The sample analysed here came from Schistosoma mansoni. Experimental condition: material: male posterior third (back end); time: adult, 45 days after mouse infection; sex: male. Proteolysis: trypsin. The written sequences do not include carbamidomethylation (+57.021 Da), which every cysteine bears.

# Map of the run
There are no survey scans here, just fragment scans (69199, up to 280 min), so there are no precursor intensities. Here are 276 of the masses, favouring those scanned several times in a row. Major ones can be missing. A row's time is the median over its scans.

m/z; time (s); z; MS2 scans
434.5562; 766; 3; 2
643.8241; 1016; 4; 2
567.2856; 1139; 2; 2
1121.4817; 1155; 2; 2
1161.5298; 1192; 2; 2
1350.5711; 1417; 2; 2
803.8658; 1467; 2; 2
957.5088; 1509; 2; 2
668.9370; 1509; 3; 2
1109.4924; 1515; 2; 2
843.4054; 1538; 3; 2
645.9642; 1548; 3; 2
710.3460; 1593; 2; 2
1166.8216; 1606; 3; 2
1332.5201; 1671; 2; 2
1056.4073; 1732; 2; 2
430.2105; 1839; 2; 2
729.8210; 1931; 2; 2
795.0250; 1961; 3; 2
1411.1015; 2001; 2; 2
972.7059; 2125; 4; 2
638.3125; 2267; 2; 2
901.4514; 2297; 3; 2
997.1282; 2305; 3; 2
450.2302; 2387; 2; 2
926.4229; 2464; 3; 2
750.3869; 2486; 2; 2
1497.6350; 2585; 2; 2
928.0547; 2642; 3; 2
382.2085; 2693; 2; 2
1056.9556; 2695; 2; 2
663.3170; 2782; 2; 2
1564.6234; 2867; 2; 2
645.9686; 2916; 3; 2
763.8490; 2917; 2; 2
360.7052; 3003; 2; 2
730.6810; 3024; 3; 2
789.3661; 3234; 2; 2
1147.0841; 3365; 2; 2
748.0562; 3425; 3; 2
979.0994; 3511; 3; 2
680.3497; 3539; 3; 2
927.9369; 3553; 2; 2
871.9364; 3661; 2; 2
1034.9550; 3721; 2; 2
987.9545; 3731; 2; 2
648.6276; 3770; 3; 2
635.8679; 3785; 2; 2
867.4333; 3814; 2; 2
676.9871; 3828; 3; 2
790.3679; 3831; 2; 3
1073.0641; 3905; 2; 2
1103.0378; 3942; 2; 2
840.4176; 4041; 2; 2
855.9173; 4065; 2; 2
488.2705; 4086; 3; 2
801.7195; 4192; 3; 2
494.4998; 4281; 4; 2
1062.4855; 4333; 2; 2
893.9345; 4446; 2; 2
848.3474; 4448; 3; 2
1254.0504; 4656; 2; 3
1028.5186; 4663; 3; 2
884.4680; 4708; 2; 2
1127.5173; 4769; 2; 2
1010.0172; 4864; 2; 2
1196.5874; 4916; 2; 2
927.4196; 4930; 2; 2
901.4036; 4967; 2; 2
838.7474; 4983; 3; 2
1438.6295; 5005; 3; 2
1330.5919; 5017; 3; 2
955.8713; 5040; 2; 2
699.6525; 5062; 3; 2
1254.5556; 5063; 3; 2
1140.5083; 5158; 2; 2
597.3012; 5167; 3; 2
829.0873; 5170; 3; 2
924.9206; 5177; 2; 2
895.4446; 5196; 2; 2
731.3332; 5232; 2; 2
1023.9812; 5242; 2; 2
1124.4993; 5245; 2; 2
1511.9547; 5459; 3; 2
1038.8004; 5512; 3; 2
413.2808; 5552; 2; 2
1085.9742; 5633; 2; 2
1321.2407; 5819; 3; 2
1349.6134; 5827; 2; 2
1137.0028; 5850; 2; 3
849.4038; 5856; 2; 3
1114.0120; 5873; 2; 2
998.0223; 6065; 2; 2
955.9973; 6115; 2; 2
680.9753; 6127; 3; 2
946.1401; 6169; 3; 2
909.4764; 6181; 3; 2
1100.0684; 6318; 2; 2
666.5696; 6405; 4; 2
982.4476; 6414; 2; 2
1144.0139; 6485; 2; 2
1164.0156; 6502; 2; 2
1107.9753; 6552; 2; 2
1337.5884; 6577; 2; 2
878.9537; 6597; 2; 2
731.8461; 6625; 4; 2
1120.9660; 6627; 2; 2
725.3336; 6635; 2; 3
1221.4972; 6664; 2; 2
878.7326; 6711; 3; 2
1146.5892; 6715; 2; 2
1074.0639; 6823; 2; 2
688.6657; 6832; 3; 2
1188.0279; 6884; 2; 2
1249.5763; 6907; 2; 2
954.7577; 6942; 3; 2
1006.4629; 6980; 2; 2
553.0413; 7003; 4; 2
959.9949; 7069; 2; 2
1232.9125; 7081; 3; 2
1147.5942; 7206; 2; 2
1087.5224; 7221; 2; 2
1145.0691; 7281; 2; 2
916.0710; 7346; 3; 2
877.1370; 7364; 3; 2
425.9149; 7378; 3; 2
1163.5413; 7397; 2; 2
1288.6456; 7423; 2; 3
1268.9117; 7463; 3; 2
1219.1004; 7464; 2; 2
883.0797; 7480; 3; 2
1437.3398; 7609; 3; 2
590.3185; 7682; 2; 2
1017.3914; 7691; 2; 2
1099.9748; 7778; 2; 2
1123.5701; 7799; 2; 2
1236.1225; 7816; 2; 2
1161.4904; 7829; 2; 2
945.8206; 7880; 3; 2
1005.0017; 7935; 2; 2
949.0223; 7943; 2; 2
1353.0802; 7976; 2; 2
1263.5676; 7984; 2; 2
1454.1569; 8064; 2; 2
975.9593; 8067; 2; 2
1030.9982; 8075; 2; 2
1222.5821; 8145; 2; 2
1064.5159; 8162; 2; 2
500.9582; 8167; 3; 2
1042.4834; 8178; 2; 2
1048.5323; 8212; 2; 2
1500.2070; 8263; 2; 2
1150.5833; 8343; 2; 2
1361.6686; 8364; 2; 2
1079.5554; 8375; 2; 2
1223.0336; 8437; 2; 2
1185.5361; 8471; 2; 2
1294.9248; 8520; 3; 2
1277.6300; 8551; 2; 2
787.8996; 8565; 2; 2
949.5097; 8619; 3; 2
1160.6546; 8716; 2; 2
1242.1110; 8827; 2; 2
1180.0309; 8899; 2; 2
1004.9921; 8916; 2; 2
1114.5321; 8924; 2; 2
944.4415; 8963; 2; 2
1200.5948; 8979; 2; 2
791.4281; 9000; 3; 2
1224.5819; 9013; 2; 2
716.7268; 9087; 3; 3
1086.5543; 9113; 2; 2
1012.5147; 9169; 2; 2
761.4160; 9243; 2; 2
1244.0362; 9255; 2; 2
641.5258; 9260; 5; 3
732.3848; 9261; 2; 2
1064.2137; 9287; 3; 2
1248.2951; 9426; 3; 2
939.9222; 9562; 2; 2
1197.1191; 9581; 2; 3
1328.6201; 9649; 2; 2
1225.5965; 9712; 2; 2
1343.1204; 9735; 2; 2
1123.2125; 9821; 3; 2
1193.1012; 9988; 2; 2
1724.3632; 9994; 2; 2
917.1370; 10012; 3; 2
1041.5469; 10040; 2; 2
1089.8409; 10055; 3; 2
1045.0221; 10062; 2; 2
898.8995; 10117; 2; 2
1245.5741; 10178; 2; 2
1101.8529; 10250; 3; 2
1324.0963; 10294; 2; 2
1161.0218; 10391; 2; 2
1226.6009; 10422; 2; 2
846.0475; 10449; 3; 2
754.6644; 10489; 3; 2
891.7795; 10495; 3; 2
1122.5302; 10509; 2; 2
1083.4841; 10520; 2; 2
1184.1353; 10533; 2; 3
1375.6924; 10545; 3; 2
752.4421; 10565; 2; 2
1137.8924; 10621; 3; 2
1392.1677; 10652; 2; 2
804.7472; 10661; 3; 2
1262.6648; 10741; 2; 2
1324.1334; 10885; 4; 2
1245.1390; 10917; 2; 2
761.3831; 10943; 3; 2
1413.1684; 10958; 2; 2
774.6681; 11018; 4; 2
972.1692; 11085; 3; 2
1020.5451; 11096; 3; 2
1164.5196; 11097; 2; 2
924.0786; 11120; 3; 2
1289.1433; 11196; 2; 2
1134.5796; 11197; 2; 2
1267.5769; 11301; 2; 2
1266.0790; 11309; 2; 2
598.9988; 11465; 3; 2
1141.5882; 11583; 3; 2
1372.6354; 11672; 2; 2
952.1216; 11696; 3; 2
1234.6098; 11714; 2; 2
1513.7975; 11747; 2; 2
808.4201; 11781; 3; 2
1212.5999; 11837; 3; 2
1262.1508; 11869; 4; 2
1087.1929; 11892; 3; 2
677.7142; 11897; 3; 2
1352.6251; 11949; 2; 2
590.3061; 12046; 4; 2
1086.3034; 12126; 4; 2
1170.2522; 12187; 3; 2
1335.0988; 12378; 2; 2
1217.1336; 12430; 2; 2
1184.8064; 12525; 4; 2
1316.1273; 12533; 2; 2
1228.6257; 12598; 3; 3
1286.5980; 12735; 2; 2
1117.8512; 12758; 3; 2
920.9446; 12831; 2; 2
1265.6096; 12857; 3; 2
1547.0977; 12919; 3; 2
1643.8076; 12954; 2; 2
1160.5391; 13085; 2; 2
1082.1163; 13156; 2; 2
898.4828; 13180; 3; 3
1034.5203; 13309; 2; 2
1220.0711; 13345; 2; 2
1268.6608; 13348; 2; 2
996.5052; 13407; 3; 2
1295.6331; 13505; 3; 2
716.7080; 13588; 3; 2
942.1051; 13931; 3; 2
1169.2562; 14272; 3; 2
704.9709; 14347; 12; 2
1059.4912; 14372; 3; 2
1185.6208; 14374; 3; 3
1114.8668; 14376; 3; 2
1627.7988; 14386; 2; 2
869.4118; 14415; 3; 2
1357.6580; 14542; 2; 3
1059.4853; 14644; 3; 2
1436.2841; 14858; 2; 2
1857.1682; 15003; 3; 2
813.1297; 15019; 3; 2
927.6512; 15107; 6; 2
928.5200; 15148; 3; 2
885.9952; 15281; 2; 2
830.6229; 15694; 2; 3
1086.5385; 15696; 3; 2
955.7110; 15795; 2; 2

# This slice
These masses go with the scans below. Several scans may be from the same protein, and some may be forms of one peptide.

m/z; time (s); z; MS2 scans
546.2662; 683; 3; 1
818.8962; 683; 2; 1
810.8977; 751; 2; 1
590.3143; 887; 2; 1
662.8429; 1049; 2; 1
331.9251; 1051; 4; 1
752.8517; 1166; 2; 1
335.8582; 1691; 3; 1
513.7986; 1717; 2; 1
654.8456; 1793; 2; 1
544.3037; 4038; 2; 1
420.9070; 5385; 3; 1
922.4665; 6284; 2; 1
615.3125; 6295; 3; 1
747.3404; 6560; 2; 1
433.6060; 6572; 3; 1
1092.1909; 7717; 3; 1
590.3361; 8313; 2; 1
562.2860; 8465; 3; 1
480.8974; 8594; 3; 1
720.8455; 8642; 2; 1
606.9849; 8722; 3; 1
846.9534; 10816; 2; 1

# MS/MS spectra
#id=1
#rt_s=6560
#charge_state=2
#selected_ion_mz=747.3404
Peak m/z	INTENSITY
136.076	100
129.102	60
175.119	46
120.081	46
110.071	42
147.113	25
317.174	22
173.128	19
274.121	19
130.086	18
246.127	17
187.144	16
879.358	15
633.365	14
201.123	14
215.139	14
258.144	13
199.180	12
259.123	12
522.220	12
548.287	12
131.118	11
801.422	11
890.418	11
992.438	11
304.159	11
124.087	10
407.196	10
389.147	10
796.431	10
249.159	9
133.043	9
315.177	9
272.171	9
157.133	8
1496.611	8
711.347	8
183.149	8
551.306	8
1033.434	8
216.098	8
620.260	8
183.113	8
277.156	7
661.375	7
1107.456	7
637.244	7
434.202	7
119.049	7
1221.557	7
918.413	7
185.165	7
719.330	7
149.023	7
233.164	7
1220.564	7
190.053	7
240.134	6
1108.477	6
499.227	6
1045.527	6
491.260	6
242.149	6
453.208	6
Peak assignments:
175.119 → y1
434.202 → y4
620.260 → y6
719.330 → y7
879.358 → y8
992.438 → y9
1107.456 → y10
1220.564 → y11
274.121 → b2
246.127 → a2
133.043 → imm(C(cam))
1221.557 → y11 isotope
Likeliest peptide: LCLDICVGESGDR, probability 0.99

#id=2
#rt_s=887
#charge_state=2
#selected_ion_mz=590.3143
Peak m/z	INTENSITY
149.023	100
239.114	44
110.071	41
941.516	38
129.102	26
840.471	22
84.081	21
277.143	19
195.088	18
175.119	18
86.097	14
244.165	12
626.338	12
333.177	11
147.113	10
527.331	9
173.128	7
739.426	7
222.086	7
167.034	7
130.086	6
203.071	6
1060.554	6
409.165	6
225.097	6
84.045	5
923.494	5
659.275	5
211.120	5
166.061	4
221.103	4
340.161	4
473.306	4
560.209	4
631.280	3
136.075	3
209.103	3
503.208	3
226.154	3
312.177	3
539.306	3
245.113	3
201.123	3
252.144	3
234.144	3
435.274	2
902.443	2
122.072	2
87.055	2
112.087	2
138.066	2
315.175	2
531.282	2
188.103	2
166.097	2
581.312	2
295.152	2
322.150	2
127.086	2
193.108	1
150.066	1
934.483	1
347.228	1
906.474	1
Peak assignments:
175.119 → y1
312.177 → y2
539.306 → y5
626.338 → y6
739.426 → y7
840.471 → y8
941.516 → y9
239.114 → b2
340.161 → b3
295.152 → y2-NH3
1060.554 → y10-H2O
531.282 → y10-NH3++
221.103 → b2-H2O
322.150 → b3-H2O
211.120 → a2
581.312 → parent-H2O++
173.128 → int IS-CO
201.123 → int IS
209.103 → int AH
86.097 → imm(L/I)
110.071 → imm(H)
112.087 → imm(R-NH3)
Likeliest peptide: THTTISGVAHR, probability 0.99

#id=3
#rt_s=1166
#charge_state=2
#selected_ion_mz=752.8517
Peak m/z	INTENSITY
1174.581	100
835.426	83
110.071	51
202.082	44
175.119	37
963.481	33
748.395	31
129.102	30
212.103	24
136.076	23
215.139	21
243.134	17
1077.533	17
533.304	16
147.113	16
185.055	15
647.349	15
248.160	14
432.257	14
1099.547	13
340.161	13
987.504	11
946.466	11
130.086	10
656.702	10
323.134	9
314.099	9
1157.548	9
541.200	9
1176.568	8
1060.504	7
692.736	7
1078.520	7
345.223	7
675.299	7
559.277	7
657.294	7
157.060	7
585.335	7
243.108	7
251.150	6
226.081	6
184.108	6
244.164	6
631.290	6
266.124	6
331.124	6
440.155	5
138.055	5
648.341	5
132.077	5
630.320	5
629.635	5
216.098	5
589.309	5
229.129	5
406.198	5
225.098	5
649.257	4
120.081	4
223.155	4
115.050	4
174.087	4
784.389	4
Peak assignments:
175.119 → y1
345.223 → y3
432.257 → y4
533.304 → y5
647.349 → y6
748.395 → y7
835.426 → y8
963.481 → y9
1077.533 → y10
1174.581 → y11
202.082 → b2
331.124 → b3
630.320 → y6-NH3
946.466 → y9-NH3
1060.504 → y10-NH3
1157.548 → y11-NH3
185.055 → b2-NH3
314.099 → b3-NH3
174.087 → a2
184.108 → int PN-CO
212.103 → int PN
216.098 → int QS
243.108 → int NQ
340.161 → int PNQ
Likeliest peptide: SNEPNQSTNTSGIR, probability 0.99

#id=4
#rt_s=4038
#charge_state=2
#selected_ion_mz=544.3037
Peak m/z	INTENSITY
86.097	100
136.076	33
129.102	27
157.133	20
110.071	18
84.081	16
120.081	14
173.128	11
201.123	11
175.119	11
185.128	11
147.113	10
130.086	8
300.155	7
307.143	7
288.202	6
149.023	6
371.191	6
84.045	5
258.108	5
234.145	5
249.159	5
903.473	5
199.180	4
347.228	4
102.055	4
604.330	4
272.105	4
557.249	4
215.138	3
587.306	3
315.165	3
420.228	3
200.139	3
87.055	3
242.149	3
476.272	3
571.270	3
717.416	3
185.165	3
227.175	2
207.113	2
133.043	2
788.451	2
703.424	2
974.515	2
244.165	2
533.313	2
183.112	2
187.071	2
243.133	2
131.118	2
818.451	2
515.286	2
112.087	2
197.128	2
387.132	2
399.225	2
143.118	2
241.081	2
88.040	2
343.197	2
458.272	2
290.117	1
Peak assignments:
147.113 → y1
234.145 → y2
347.228 → y3
476.272 → y4
604.330 → y5
717.416 → y6
788.451 → y7
903.473 → y8
974.515 → y9
185.128 → b2
300.155 → b3
371.191 → b4
129.102 → y1-H2O
130.086 → y1-NH3
587.306 → y5-NH3
157.133 → a2
343.197 → a4
173.128 → int LS-CO
183.112 → int LS-H2O
187.071 → int AD
201.123 → int LS
215.138 → int EL-CO
242.149 → int IQ
243.133 → int EL
258.108 → int QE
84.045 → imm(E-H2O)
84.081 → imm(K-NH3)
86.097 → imm(L/I)
88.040 → imm(D)
102.055 → imm(E)
Likeliest peptide: LADAIQELSK, probability 0.99

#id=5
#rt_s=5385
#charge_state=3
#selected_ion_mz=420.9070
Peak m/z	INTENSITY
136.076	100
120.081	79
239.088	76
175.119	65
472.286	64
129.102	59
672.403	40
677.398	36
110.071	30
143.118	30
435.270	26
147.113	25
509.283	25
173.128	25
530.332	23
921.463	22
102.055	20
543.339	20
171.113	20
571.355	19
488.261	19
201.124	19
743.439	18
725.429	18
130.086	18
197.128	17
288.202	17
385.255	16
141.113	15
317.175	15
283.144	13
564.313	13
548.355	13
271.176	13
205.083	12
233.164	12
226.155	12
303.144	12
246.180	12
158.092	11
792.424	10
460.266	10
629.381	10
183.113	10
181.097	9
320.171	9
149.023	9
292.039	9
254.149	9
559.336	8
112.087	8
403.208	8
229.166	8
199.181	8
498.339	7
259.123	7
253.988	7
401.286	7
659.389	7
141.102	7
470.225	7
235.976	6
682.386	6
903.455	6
Peak assignments:
175.119 → y1
288.202 → y2
559.336 → y4
743.439 → y6
201.124 → b2
158.092 → y1-NH3
271.176 → y2-NH3
725.429 → y6-H2O
183.113 → b2-H2O
173.128 → a2
112.087 → imm(R-NH3)
Likeliest peptide: LSM(ox)IGLARDLR, probability 0.80
Probably co-isolated: LPKEDLEFLR (3+, m/z 420.57): y3 435.270, y4 564.313, y5 677.398, y6 792.424, y7 921.463

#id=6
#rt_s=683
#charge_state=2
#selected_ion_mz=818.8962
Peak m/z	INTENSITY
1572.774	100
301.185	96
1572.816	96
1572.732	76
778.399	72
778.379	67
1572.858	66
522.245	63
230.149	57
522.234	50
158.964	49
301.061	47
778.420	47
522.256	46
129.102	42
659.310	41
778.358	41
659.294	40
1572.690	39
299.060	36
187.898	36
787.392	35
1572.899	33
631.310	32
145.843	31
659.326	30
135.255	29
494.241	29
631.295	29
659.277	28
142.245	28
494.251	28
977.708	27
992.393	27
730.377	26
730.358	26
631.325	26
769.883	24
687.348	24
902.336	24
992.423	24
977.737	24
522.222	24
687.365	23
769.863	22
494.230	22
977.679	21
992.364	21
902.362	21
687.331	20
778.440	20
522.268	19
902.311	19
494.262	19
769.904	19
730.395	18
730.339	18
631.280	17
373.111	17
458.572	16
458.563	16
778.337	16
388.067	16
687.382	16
Peak assignments:
494.230 → y4
522.245 → b5
659.294 → b6
230.149 → y2-CH4SO
301.185 → y3-CH4SO
687.365 → y6-CH4SO
129.102 → a2
631.310 → a6
Likeliest peptide: VGNNHHVQKEEAM(ox)K, probability 0.60

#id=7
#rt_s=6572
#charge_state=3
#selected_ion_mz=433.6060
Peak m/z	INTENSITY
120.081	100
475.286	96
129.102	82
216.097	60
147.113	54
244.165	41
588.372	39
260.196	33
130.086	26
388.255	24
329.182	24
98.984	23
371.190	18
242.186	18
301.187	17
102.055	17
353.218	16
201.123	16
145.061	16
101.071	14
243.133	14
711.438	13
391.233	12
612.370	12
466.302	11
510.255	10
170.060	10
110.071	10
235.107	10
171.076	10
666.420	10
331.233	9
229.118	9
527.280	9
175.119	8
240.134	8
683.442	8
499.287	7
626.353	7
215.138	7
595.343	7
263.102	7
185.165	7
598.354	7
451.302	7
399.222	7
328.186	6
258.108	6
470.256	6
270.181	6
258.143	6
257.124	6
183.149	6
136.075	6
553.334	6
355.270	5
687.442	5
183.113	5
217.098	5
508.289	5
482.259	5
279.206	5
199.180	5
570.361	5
Peak assignments:
147.113 → y1
260.196 → y2
331.233 → y3
388.255 → y4
475.286 → y5
588.372 → y6
687.442 → y7
242.186 → b2
355.270 → b3
612.370 → b5
711.438 → b6
129.102 → y1-H2O
130.086 → y1-NH3
570.361 → y6-H2O
466.302 → b4-H2O
595.343 → b5-NH3
683.442 → a6
216.097 → int SGA
240.134 → int ISG-H2O
258.143 → int ISG
329.182 → int ISGA
371.190 → int LEQ
499.287 → int KLEQ
101.071 → imm(Q)
102.055 → imm(E)
Likeliest peptide: IKLEQVISGALK, probability 0.99

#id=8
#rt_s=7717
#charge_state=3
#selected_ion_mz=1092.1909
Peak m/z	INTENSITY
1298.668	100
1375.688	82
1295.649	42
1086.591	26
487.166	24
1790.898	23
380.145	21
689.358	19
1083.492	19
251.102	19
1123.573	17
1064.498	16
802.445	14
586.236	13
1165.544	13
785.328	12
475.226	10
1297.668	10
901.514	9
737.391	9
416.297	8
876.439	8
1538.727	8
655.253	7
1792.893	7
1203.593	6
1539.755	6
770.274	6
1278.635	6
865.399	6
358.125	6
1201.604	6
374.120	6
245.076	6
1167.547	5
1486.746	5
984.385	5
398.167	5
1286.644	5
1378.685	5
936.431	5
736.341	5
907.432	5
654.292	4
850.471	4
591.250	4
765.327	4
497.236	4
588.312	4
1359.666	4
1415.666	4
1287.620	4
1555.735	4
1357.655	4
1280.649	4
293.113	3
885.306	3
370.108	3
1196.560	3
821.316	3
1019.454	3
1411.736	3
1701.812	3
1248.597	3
Peak assignments:
416.297 → y3
876.439 → y7
1064.498 → y9
1165.544 → y10
1278.635 → y11
1375.688 → y12
1538.727 → y13
1701.812 → y14
737.391 → b7
850.471 → b8
1123.573 → b11
1286.644 → b12
1415.666 → b13
1357.655 → y12-H2O
1555.735 → b15-H2O
374.120 → int EED
Likeliest peptide: ISTALHNLSGEYEGTYYPLTGMSEEDRIK, probability 0.90

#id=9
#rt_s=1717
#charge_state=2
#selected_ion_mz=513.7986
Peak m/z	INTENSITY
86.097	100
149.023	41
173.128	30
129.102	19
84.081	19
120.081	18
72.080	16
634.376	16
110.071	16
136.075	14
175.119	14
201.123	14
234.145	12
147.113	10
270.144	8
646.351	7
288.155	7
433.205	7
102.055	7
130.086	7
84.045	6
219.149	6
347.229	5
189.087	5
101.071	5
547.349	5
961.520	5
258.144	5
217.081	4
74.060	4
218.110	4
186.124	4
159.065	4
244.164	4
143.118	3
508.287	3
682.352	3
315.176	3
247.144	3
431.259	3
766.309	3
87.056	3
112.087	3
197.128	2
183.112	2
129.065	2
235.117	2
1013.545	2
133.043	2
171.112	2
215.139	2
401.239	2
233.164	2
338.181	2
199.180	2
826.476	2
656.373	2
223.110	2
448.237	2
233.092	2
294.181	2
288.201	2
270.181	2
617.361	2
Peak assignments:
147.113 → y1
244.164 → y2
656.373 → y6
826.476 → y8
201.123 → b2
258.144 → b3
129.102 → y1-H2O
130.086 → y1-NH3
183.112 → b2-H2O
74.060 → a1
173.128 → a2
270.181 → int VGI
72.080 → imm(V)
84.045 → imm(Q-NH3)
84.081 → imm(K-NH3)
86.097 → imm(L/I)
87.056 → imm(N)
101.071 → imm(Q)
Likeliest peptide: TVGIVANQPK, probability 0.99

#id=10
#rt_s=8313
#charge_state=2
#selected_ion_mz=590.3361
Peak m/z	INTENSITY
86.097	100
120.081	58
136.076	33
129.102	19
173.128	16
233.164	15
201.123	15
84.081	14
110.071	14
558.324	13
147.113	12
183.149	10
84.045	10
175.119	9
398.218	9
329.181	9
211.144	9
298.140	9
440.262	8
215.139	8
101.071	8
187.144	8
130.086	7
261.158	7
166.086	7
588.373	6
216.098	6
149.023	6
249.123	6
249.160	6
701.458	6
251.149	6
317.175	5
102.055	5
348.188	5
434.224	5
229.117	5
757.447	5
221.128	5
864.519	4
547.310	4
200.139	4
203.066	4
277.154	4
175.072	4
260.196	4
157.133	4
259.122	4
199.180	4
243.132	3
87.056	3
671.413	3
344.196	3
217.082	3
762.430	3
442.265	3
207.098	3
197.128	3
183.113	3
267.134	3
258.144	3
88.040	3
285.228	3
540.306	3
Peak assignments:
147.113 → y1
260.196 → y2
588.373 → y5
701.458 → y6
864.519 → y7
203.066 → b2
129.102 → y1-H2O
130.086 → y1-NH3
298.140 → b3-H2O
88.040 → a1
175.072 → a2
329.181 → int ITN
442.265 → int ITNL
84.081 → imm(K-NH3)
86.097 → imm(L/I)
87.056 → imm(N)
136.076 → imm(Y)
Likeliest peptide: DSLYITNLLK, probability 0.85; FLTFLPLSNK, probability 0.10
Different peptides fit this precursor.
Probably co-isolated: IHFPLATYAPIISAEK (3+, m/z 591.00): b2 251.149, b3 398.218, y4 434.224, y5 547.310, y7 757.447

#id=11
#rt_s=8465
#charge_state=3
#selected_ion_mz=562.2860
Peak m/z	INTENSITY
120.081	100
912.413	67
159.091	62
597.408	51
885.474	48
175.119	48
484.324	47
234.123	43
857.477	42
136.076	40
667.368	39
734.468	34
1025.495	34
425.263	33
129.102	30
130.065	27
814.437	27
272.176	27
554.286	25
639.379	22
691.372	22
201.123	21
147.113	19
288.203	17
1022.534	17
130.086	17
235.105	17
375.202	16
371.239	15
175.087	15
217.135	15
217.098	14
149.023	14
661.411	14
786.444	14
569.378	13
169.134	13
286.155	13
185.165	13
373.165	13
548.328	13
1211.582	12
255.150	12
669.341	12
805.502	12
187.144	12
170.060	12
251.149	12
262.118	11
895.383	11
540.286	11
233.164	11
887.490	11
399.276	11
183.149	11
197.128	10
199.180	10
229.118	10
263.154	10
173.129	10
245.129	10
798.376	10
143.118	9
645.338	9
Peak assignments:
175.119 → y1
288.203 → y2
425.263 → y3
540.286 → y4
669.341 → y5
798.376 → y6
912.413 → y7
1025.495 → y8
1211.582 → y9
262.118 → b2
375.202 → b3
887.490 → b7
895.383 → y7-NH3
234.123 → a2
120.081 → imm(F)
159.091 → imm(W)
Likeliest peptide: NFLVWINEEDHIR, probability 0.99
Probably co-isolated: NRPWLFAHLLM(ox)IR (3+, m/z 561.65): b4 554.286, y5 661.411, b5 667.368, b6 814.437, b7 885.474, b8 1022.534

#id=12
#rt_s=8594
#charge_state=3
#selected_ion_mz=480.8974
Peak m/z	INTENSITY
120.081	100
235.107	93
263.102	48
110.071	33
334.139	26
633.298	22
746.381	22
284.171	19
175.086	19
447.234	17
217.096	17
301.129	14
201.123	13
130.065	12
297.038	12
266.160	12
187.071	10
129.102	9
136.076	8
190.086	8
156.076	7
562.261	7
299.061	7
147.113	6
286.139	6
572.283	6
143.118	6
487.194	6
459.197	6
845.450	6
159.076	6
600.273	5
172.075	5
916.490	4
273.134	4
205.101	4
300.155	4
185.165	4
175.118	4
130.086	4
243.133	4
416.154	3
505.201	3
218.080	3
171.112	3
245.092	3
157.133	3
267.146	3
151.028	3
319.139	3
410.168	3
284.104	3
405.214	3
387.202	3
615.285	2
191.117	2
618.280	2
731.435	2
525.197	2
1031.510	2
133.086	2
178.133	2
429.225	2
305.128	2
Peak assignments:
147.113 → y1
284.171 → y2
447.234 → y3
562.261 → y4
633.298 → y5
746.381 → y6
845.450 → y7
916.490 → y8
1031.510 → y9
263.102 → b2
410.168 → b3
525.197 → b4
129.102 → y1-H2O
130.086 → y1-NH3
266.160 → y2-H2O
267.146 → y2-NH3
429.225 → y3-H2O
615.285 → y5-H2O
245.092 → b2-H2O
235.107 → a2
143.118 → int AV-CO
159.076 → int DA-CO
171.112 → int AV
187.071 → int DA
273.134 → int YH-CO
286.139 → int DAV
300.155 → int IAD
301.129 → int YH
334.139 → int FDA
416.154 → int DYH
487.194 → int ADYH
110.071 → imm(H)
120.081 → imm(F)
136.076 → imm(Y)
Likeliest peptide: DFFDAVIADYHK, probability 0.99

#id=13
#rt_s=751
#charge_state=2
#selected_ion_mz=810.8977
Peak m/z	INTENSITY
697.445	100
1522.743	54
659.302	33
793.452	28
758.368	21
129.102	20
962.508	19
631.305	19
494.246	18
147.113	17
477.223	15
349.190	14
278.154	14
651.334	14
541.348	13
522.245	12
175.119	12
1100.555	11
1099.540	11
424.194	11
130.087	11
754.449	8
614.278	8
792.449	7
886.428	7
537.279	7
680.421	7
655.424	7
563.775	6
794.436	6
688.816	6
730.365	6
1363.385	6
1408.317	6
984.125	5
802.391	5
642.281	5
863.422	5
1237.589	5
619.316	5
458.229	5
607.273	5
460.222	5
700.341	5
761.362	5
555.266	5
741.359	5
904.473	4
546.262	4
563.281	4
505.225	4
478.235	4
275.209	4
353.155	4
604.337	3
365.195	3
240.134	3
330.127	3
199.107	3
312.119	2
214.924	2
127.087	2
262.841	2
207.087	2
Peak assignments:
147.113 → y1
278.154 → y2
349.190 → y3
478.235 → y4
607.273 → y5
863.422 → y7
962.508 → y8
1099.540 → y9
761.362 → y13++
522.245 → b5
659.302 → b6
758.368 → b7
886.428 → b8
130.087 → y1-NH3
460.222 → y4-H2O
505.225 → b5-NH3
642.281 → b6-NH3
563.281 → b10-H2O++
563.775 → b10-NH3++
129.102 → a2
494.246 → a5
631.305 → a6
802.391 → parent-NH3++
312.119 → int EEA-H2O
330.127 → int EEA
365.195 → int HVQ
Likeliest peptide: VGNNHHVQKEEAMK, probability 0.99

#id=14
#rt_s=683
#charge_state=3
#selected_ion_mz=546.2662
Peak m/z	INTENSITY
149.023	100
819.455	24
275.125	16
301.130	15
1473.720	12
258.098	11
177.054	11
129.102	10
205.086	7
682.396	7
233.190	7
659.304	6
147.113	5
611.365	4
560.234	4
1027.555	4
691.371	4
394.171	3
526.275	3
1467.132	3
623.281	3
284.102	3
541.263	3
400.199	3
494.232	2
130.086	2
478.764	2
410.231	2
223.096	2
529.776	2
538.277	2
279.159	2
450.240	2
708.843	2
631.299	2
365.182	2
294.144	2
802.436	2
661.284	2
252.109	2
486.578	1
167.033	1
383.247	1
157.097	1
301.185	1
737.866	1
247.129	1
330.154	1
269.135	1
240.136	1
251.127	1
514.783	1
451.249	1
Against scan 13, the neutral mass is about 16.00 Da heavier. Shared peaks include that scan's b6 and y1. Shifted by that mass: that scan's y2 to 294.144, y3 to 365.182, y4 to 494.232, y5 to 623.281.
Peak assignments:
147.113 → y1
294.144 → y2
365.182 → y3
494.232 → y4
623.281 → y5
157.097 → b2
659.304 → b6
330.154 → b6++
130.086 → y1-NH3
301.185 → y3-CH4SO
1473.720 → y13-CH4SO
129.102 → a2
Likeliest peptide: VGNNHHVQKEEAM(ox)K, probability 0.90

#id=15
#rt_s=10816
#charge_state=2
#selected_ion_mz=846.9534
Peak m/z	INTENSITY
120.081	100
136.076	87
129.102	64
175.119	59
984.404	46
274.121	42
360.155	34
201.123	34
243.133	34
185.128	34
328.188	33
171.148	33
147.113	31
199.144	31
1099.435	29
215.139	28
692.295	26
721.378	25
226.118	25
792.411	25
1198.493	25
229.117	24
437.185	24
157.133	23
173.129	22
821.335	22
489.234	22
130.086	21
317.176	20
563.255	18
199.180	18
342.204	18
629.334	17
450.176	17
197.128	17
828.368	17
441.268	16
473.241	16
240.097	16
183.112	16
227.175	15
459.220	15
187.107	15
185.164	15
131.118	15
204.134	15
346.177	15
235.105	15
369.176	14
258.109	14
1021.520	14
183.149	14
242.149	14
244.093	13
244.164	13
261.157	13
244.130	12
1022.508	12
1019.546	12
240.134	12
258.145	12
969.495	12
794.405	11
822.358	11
Peak assignments:
147.113 → y1
261.157 → y2
794.405 → y6
185.128 → b2
129.102 → y1-H2O
130.086 → y1-NH3
244.130 → y2-NH3
157.133 → a2
136.076 → imm(Y)
Likeliest peptide: ALLELEVMLQEYNK, probability 0.90
Probably co-isolated: VVEILKPFDLSVVDYEEICDR (3+, m/z 846.76): y1 175.119, b2 199.144, b3 328.188, b4 441.268, y3 450.176, y7 984.404, y8 1099.435

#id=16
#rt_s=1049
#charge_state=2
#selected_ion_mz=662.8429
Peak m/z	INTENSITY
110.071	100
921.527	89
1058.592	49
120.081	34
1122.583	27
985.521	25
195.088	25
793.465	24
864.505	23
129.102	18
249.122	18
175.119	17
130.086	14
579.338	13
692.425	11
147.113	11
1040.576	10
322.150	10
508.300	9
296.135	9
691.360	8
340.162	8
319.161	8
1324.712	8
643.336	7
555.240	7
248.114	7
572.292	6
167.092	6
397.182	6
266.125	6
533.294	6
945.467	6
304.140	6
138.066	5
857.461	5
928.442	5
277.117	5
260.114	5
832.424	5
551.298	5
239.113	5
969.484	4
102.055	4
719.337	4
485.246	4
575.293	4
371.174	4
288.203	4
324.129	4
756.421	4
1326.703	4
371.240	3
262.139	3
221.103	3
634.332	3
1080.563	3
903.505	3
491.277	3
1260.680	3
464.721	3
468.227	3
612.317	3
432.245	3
Peak assignments:
175.119 → y1
288.203 → y2
572.292 → y4
643.336 → y5
756.421 → y6
857.461 → y7
985.521 → y9
1122.583 → y10
612.317 → y11++
340.162 → b3
397.182 → b4
468.227 → b5
371.240 → y3-CH4SO
508.300 → y4-CH4SO
579.338 → y5-CH4SO
793.465 → y7-CH4SO
864.505 → y8-CH4SO
921.527 → y9-CH4SO
322.150 → b3-H2O
266.125 → int HGA
296.135 → int THG
110.071 → imm(H)
Likeliest peptide: TTHGATLAHM(ox)IR, probability 0.99

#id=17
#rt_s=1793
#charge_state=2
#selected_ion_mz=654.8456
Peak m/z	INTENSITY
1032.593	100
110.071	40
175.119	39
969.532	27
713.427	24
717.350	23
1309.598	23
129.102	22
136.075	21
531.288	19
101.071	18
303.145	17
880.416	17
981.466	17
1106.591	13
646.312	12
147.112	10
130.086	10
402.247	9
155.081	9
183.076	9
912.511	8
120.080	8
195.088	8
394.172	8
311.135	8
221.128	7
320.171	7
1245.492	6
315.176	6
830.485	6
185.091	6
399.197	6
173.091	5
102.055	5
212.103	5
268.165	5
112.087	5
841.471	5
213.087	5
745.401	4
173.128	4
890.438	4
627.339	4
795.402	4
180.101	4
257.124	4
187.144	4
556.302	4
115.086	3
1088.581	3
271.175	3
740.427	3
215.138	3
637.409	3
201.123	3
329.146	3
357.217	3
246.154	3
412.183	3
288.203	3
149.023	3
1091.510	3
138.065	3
Relative to scan 16, this peptide measures about 15.99 Da lighter. The peaks in common include scan 16's y1 and y2. Shifted by that mass: that scan's y4 to 556.302, y5 to 627.339, y6 to 740.427, y7 to 841.471, y9 to 969.532.
Peak assignments:
175.119 → y1
288.203 → y2
556.302 → y4
627.339 → y5
740.427 → y6
841.471 → y7
912.511 → y8
969.532 → y9
1106.591 → y10
890.438 → b9
271.175 → y2-NH3
1088.581 → y10-H2O
185.091 → b2-H2O
110.071 → imm(H)
112.087 → imm(R-NH3)
Likeliest peptide: TTHGATLAHMIR, probability 0.99
Probably co-isolated: EAQTYADEGVAR (2+, m/z 655.30): y2 246.154, b3 329.146, y4 402.247, y5 531.288, y6 646.312, y7 717.350, y8 880.416, y9 981.466

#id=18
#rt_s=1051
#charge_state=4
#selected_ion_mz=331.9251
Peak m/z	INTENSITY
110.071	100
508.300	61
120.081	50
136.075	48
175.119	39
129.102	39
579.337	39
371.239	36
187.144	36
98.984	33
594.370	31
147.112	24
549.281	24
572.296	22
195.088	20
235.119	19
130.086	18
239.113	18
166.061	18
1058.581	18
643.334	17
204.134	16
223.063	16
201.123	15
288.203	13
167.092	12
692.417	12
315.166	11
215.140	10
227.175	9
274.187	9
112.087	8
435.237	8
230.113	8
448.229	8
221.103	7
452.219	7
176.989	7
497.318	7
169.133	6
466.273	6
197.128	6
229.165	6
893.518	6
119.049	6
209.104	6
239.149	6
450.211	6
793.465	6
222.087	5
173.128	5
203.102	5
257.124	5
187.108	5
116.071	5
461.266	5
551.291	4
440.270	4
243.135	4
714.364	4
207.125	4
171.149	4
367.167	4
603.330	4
The same neutral mass as scan 16, at another charge and at about the same time. The peaks in common include scan 16's y1, y2, y4 and y5.
Peak assignments:
175.119 → y1
288.203 → y2
435.237 → y3
572.296 → y4
643.334 → y5
203.102 → b2
371.239 → y3-CH4SO
508.300 → y4-CH4SO
579.337 → y5-CH4SO
692.417 → y6-CH4SO
793.465 → y7-CH4SO
1058.581 → y10-CH4SO
450.211 → b5-H2O
230.113 → int GAT
110.071 → imm(H)
112.087 → imm(R-NH3)
Likeliest peptide: TTHGATLAHM(ox)IR, probability 0.99

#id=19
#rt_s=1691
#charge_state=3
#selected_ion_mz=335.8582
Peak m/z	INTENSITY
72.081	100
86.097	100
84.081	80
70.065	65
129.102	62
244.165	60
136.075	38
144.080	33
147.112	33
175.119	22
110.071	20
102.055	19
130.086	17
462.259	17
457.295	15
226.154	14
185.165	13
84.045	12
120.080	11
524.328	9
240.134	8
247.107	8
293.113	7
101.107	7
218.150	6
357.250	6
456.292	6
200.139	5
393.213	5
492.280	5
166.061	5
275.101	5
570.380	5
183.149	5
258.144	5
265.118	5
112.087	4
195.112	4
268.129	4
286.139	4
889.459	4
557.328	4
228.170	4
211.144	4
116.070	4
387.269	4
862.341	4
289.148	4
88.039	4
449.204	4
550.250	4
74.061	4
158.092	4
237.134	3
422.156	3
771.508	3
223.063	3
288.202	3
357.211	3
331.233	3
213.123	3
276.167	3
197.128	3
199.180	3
Peak assignments:
147.112 → y1
74.061 → y1++
244.165 → y2
357.250 → y3
228.170 → b2
357.211 → b3
129.102 → y1-H2O
130.086 → y1-NH3
226.154 → y2-H2O
889.459 → y7-NH3
211.144 → b2-NH3
240.134 → int KE-H2O
258.144 → int KE
265.118 → int EY-CO
275.101 → int EY-H2O
293.113 → int EY
422.156 → int EYE
550.250 → int KEYE
70.065 → imm(P)
72.081 → imm(V)
84.045 → imm(E-H2O)
84.081 → imm(K-NH3)
86.097 → imm(L/I)
101.107 → imm(K)
102.055 → imm(E)
136.075 → imm(Y)
Likeliest peptide: VKEYELPK, probability 0.99

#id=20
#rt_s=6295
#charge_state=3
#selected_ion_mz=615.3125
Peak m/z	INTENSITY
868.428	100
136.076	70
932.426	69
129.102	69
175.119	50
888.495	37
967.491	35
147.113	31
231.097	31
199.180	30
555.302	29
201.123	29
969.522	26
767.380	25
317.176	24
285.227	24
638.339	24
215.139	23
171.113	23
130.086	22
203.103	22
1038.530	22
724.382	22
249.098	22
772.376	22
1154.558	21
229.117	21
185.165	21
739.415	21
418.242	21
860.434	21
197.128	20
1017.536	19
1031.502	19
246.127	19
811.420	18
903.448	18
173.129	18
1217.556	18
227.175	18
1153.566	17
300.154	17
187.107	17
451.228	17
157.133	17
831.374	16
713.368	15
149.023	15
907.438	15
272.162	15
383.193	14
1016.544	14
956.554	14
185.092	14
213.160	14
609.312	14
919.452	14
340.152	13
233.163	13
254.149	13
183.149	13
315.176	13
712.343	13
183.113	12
Peak assignments:
175.119 → y1
418.242 → y4
555.302 → y5
831.374 → y7
932.426 → y8
1031.502 → y9
1217.556 → y11
171.113 → b2
638.339 → y6-CH4SO
767.380 → y7-CH4SO
868.428 → y8-CH4SO
967.491 → y9-CH4SO
1038.530 → y10-CH4SO
1153.566 → y11-CH4SO
724.382 → b7-H2O
609.312 → parent-H2O+++
Likeliest peptide: LGLTELDAVTEM(ox)HSGVR, probability 0.98

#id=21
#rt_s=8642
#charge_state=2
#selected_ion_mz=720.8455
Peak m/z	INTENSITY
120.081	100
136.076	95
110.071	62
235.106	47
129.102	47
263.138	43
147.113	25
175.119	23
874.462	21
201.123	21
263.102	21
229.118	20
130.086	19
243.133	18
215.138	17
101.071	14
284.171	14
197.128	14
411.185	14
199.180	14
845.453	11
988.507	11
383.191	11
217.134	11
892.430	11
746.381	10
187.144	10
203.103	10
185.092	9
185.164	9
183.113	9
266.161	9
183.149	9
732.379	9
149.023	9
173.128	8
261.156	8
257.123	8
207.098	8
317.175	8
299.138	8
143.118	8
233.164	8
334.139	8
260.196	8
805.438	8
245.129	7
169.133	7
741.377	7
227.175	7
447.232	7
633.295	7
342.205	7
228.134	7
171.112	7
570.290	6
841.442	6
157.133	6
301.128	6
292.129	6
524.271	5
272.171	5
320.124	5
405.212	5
The same neutral mass as scan 12, in a different charge state. Recurring here: scan 12's b2, y1, y2, y3, y5, y6 and y7.
Peak assignments:
147.113 → y1
284.171 → y2
447.232 → y3
633.295 → y5
746.381 → y6
845.453 → y7
263.102 → b2
129.102 → y1-H2O
130.086 → y1-NH3
266.161 → y2-H2O
235.106 → a2
143.118 → int AV-CO
171.112 → int AV
301.128 → int YH
334.139 → int FDA
110.071 → imm(H)
120.081 → imm(F)
136.076 → imm(Y)
Likeliest peptide: DFFDAVIADYHK, probability 0.99

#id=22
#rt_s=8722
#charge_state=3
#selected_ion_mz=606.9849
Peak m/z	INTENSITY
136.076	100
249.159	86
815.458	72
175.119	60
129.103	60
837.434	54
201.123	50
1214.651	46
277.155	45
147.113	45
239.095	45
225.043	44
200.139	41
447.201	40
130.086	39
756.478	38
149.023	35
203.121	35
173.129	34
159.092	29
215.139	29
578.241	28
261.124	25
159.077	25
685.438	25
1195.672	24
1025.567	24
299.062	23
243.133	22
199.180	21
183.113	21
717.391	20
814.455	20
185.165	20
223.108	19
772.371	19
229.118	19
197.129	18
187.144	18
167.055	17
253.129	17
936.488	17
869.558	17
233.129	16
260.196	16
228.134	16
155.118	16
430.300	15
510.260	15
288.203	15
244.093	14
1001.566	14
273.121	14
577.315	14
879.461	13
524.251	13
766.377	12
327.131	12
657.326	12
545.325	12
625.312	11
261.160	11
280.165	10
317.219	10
Peak assignments:
147.113 → y1
260.196 → y2
317.219 → y3
430.300 → y4
545.325 → y5
1025.567 → y9
1195.672 → y11
159.077 → b2
273.121 → b3
129.103 → y1-H2O
130.086 → y1-NH3
Likeliest peptide: TGNFGFGLTEHIDLGLK, probability 0.90

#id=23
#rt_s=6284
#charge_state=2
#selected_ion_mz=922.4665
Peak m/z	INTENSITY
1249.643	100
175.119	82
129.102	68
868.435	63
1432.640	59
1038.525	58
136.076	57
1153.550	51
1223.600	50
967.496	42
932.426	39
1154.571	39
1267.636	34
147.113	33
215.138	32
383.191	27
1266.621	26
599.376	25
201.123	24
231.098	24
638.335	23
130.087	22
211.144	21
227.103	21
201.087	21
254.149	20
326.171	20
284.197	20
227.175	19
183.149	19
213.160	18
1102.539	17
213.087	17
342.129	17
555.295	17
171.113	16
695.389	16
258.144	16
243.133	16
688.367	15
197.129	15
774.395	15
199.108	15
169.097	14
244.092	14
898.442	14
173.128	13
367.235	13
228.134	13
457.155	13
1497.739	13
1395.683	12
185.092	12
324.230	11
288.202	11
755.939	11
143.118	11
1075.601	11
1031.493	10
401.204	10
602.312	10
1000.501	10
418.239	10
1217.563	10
The same neutral mass as scan 20, in a different charge state and at about the same time. The peaks in common include scan 20's b2, y1, y4, y5, y8, y9 and y11.
Peak assignments:
175.119 → y1
418.239 → y4
555.295 → y5
932.426 → y8
1031.493 → y9
1102.539 → y10
1217.563 → y11
171.113 → b2
284.197 → b3
638.335 → y6-CH4SO
967.496 → y9-CH4SO
1395.683 → y13-CH4SO
367.235 → b4-H2O
143.118 → a2
Likeliest peptide: LGLTELDAVTEM(ox)HSGVR, probability 0.99

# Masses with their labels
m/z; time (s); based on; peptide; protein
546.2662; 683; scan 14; VGNNHHVQKEEAM(ox)K; Large ribosomal subunit protein uL5 (G4VMJ5)
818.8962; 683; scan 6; VGNNHHVQKEEAM(ox)K (uncertain); Large ribosomal subunit protein uL5 (G4VMJ5), if the peptide is right
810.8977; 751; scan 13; VGNNHHVQKEEAMK; Large ribosomal subunit protein uL5 (G4VMJ5)
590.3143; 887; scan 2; THTTISGVAHR; Propionyl-CoA carboxylase beta chain, mitochondrial (A0A5K4EW40)
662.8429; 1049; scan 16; TTHGATLAHM(ox)IR; Smp_194770
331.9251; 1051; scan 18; TTHGATLAHM(ox)IR; Smp_194770
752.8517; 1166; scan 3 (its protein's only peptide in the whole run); SNEPNQSTNTSGIR; FIT family protein (G4VP16) (rests on one peptide)
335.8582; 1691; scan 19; VKEYELPK; Large ribosomal subunit protein uL5 (G4VMJ5)
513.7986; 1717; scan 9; TVGIVANQPK; Propionyl-CoA carboxylase beta chain, mitochondrial (A0A5K4EW40)
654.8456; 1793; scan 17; TTHGATLAHMIR; Smp_194770
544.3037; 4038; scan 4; LADAIQELSK; Smp_194770
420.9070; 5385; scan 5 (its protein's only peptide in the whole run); LSM(ox)IGLARDLR (uncertain); Importin N-terminal domain-containing protein (A0A5K4FD88), if the peptide is right (rests on one peptide)
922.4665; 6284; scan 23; LGLTELDAVTEM(ox)HSGVR; Smp_194770
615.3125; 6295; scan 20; LGLTELDAVTEM(ox)HSGVR; Smp_194770
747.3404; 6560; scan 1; LCLDICVGESGDR; Large ribosomal subunit protein uL5 (G4VMJ5)
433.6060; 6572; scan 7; IKLEQVISGALK; Smp_194770
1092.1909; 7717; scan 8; ISTALHNLSGEYEGTYYPLTGMSEEDRIK; Smp_194770
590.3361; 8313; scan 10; DSLYITNLLK; dihydropyrimidinase (A0A3Q0KUM2)
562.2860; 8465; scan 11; NFLVWINEEDHIR; Smp_194770
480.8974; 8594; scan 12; DFFDAVIADYHK; Smp_194770
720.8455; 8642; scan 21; DFFDAVIADYHK; Smp_194770
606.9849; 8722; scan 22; TGNFGFGLTEHIDLGLK; Large ribosomal subunit protein uL5 (G4VMJ5)
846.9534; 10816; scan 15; ALLELEVMLQEYNK; Smp_194770

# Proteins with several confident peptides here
- Scans 1, 13, 14, 19 and 22: 4 peptides of Large ribosomal subunit protein uL5 (G4VMJ5). These scans cover residues 23-35, 92-99, 105-121 and 154-167 of its 180 residues. Scan 6 may belong here too.
- Scans 2 and 9: 2 peptides of Propionyl-CoA carboxylase beta chain, mitochondrial (A0A5K4EW40). These scans cover residues 244-254 and 346-355 of its 534 residues.
- Scans 4, 7, 8, 11, 12, 15, 16, 17, 18, 20, 21 and 23: 8 peptides of Taurocyamine kinase (Smp_194770, P16641). These scans cover residues 105-116, 179-207, 244-256, 273-282, 357-387, 433-444 and 536-547 of its 746 residues.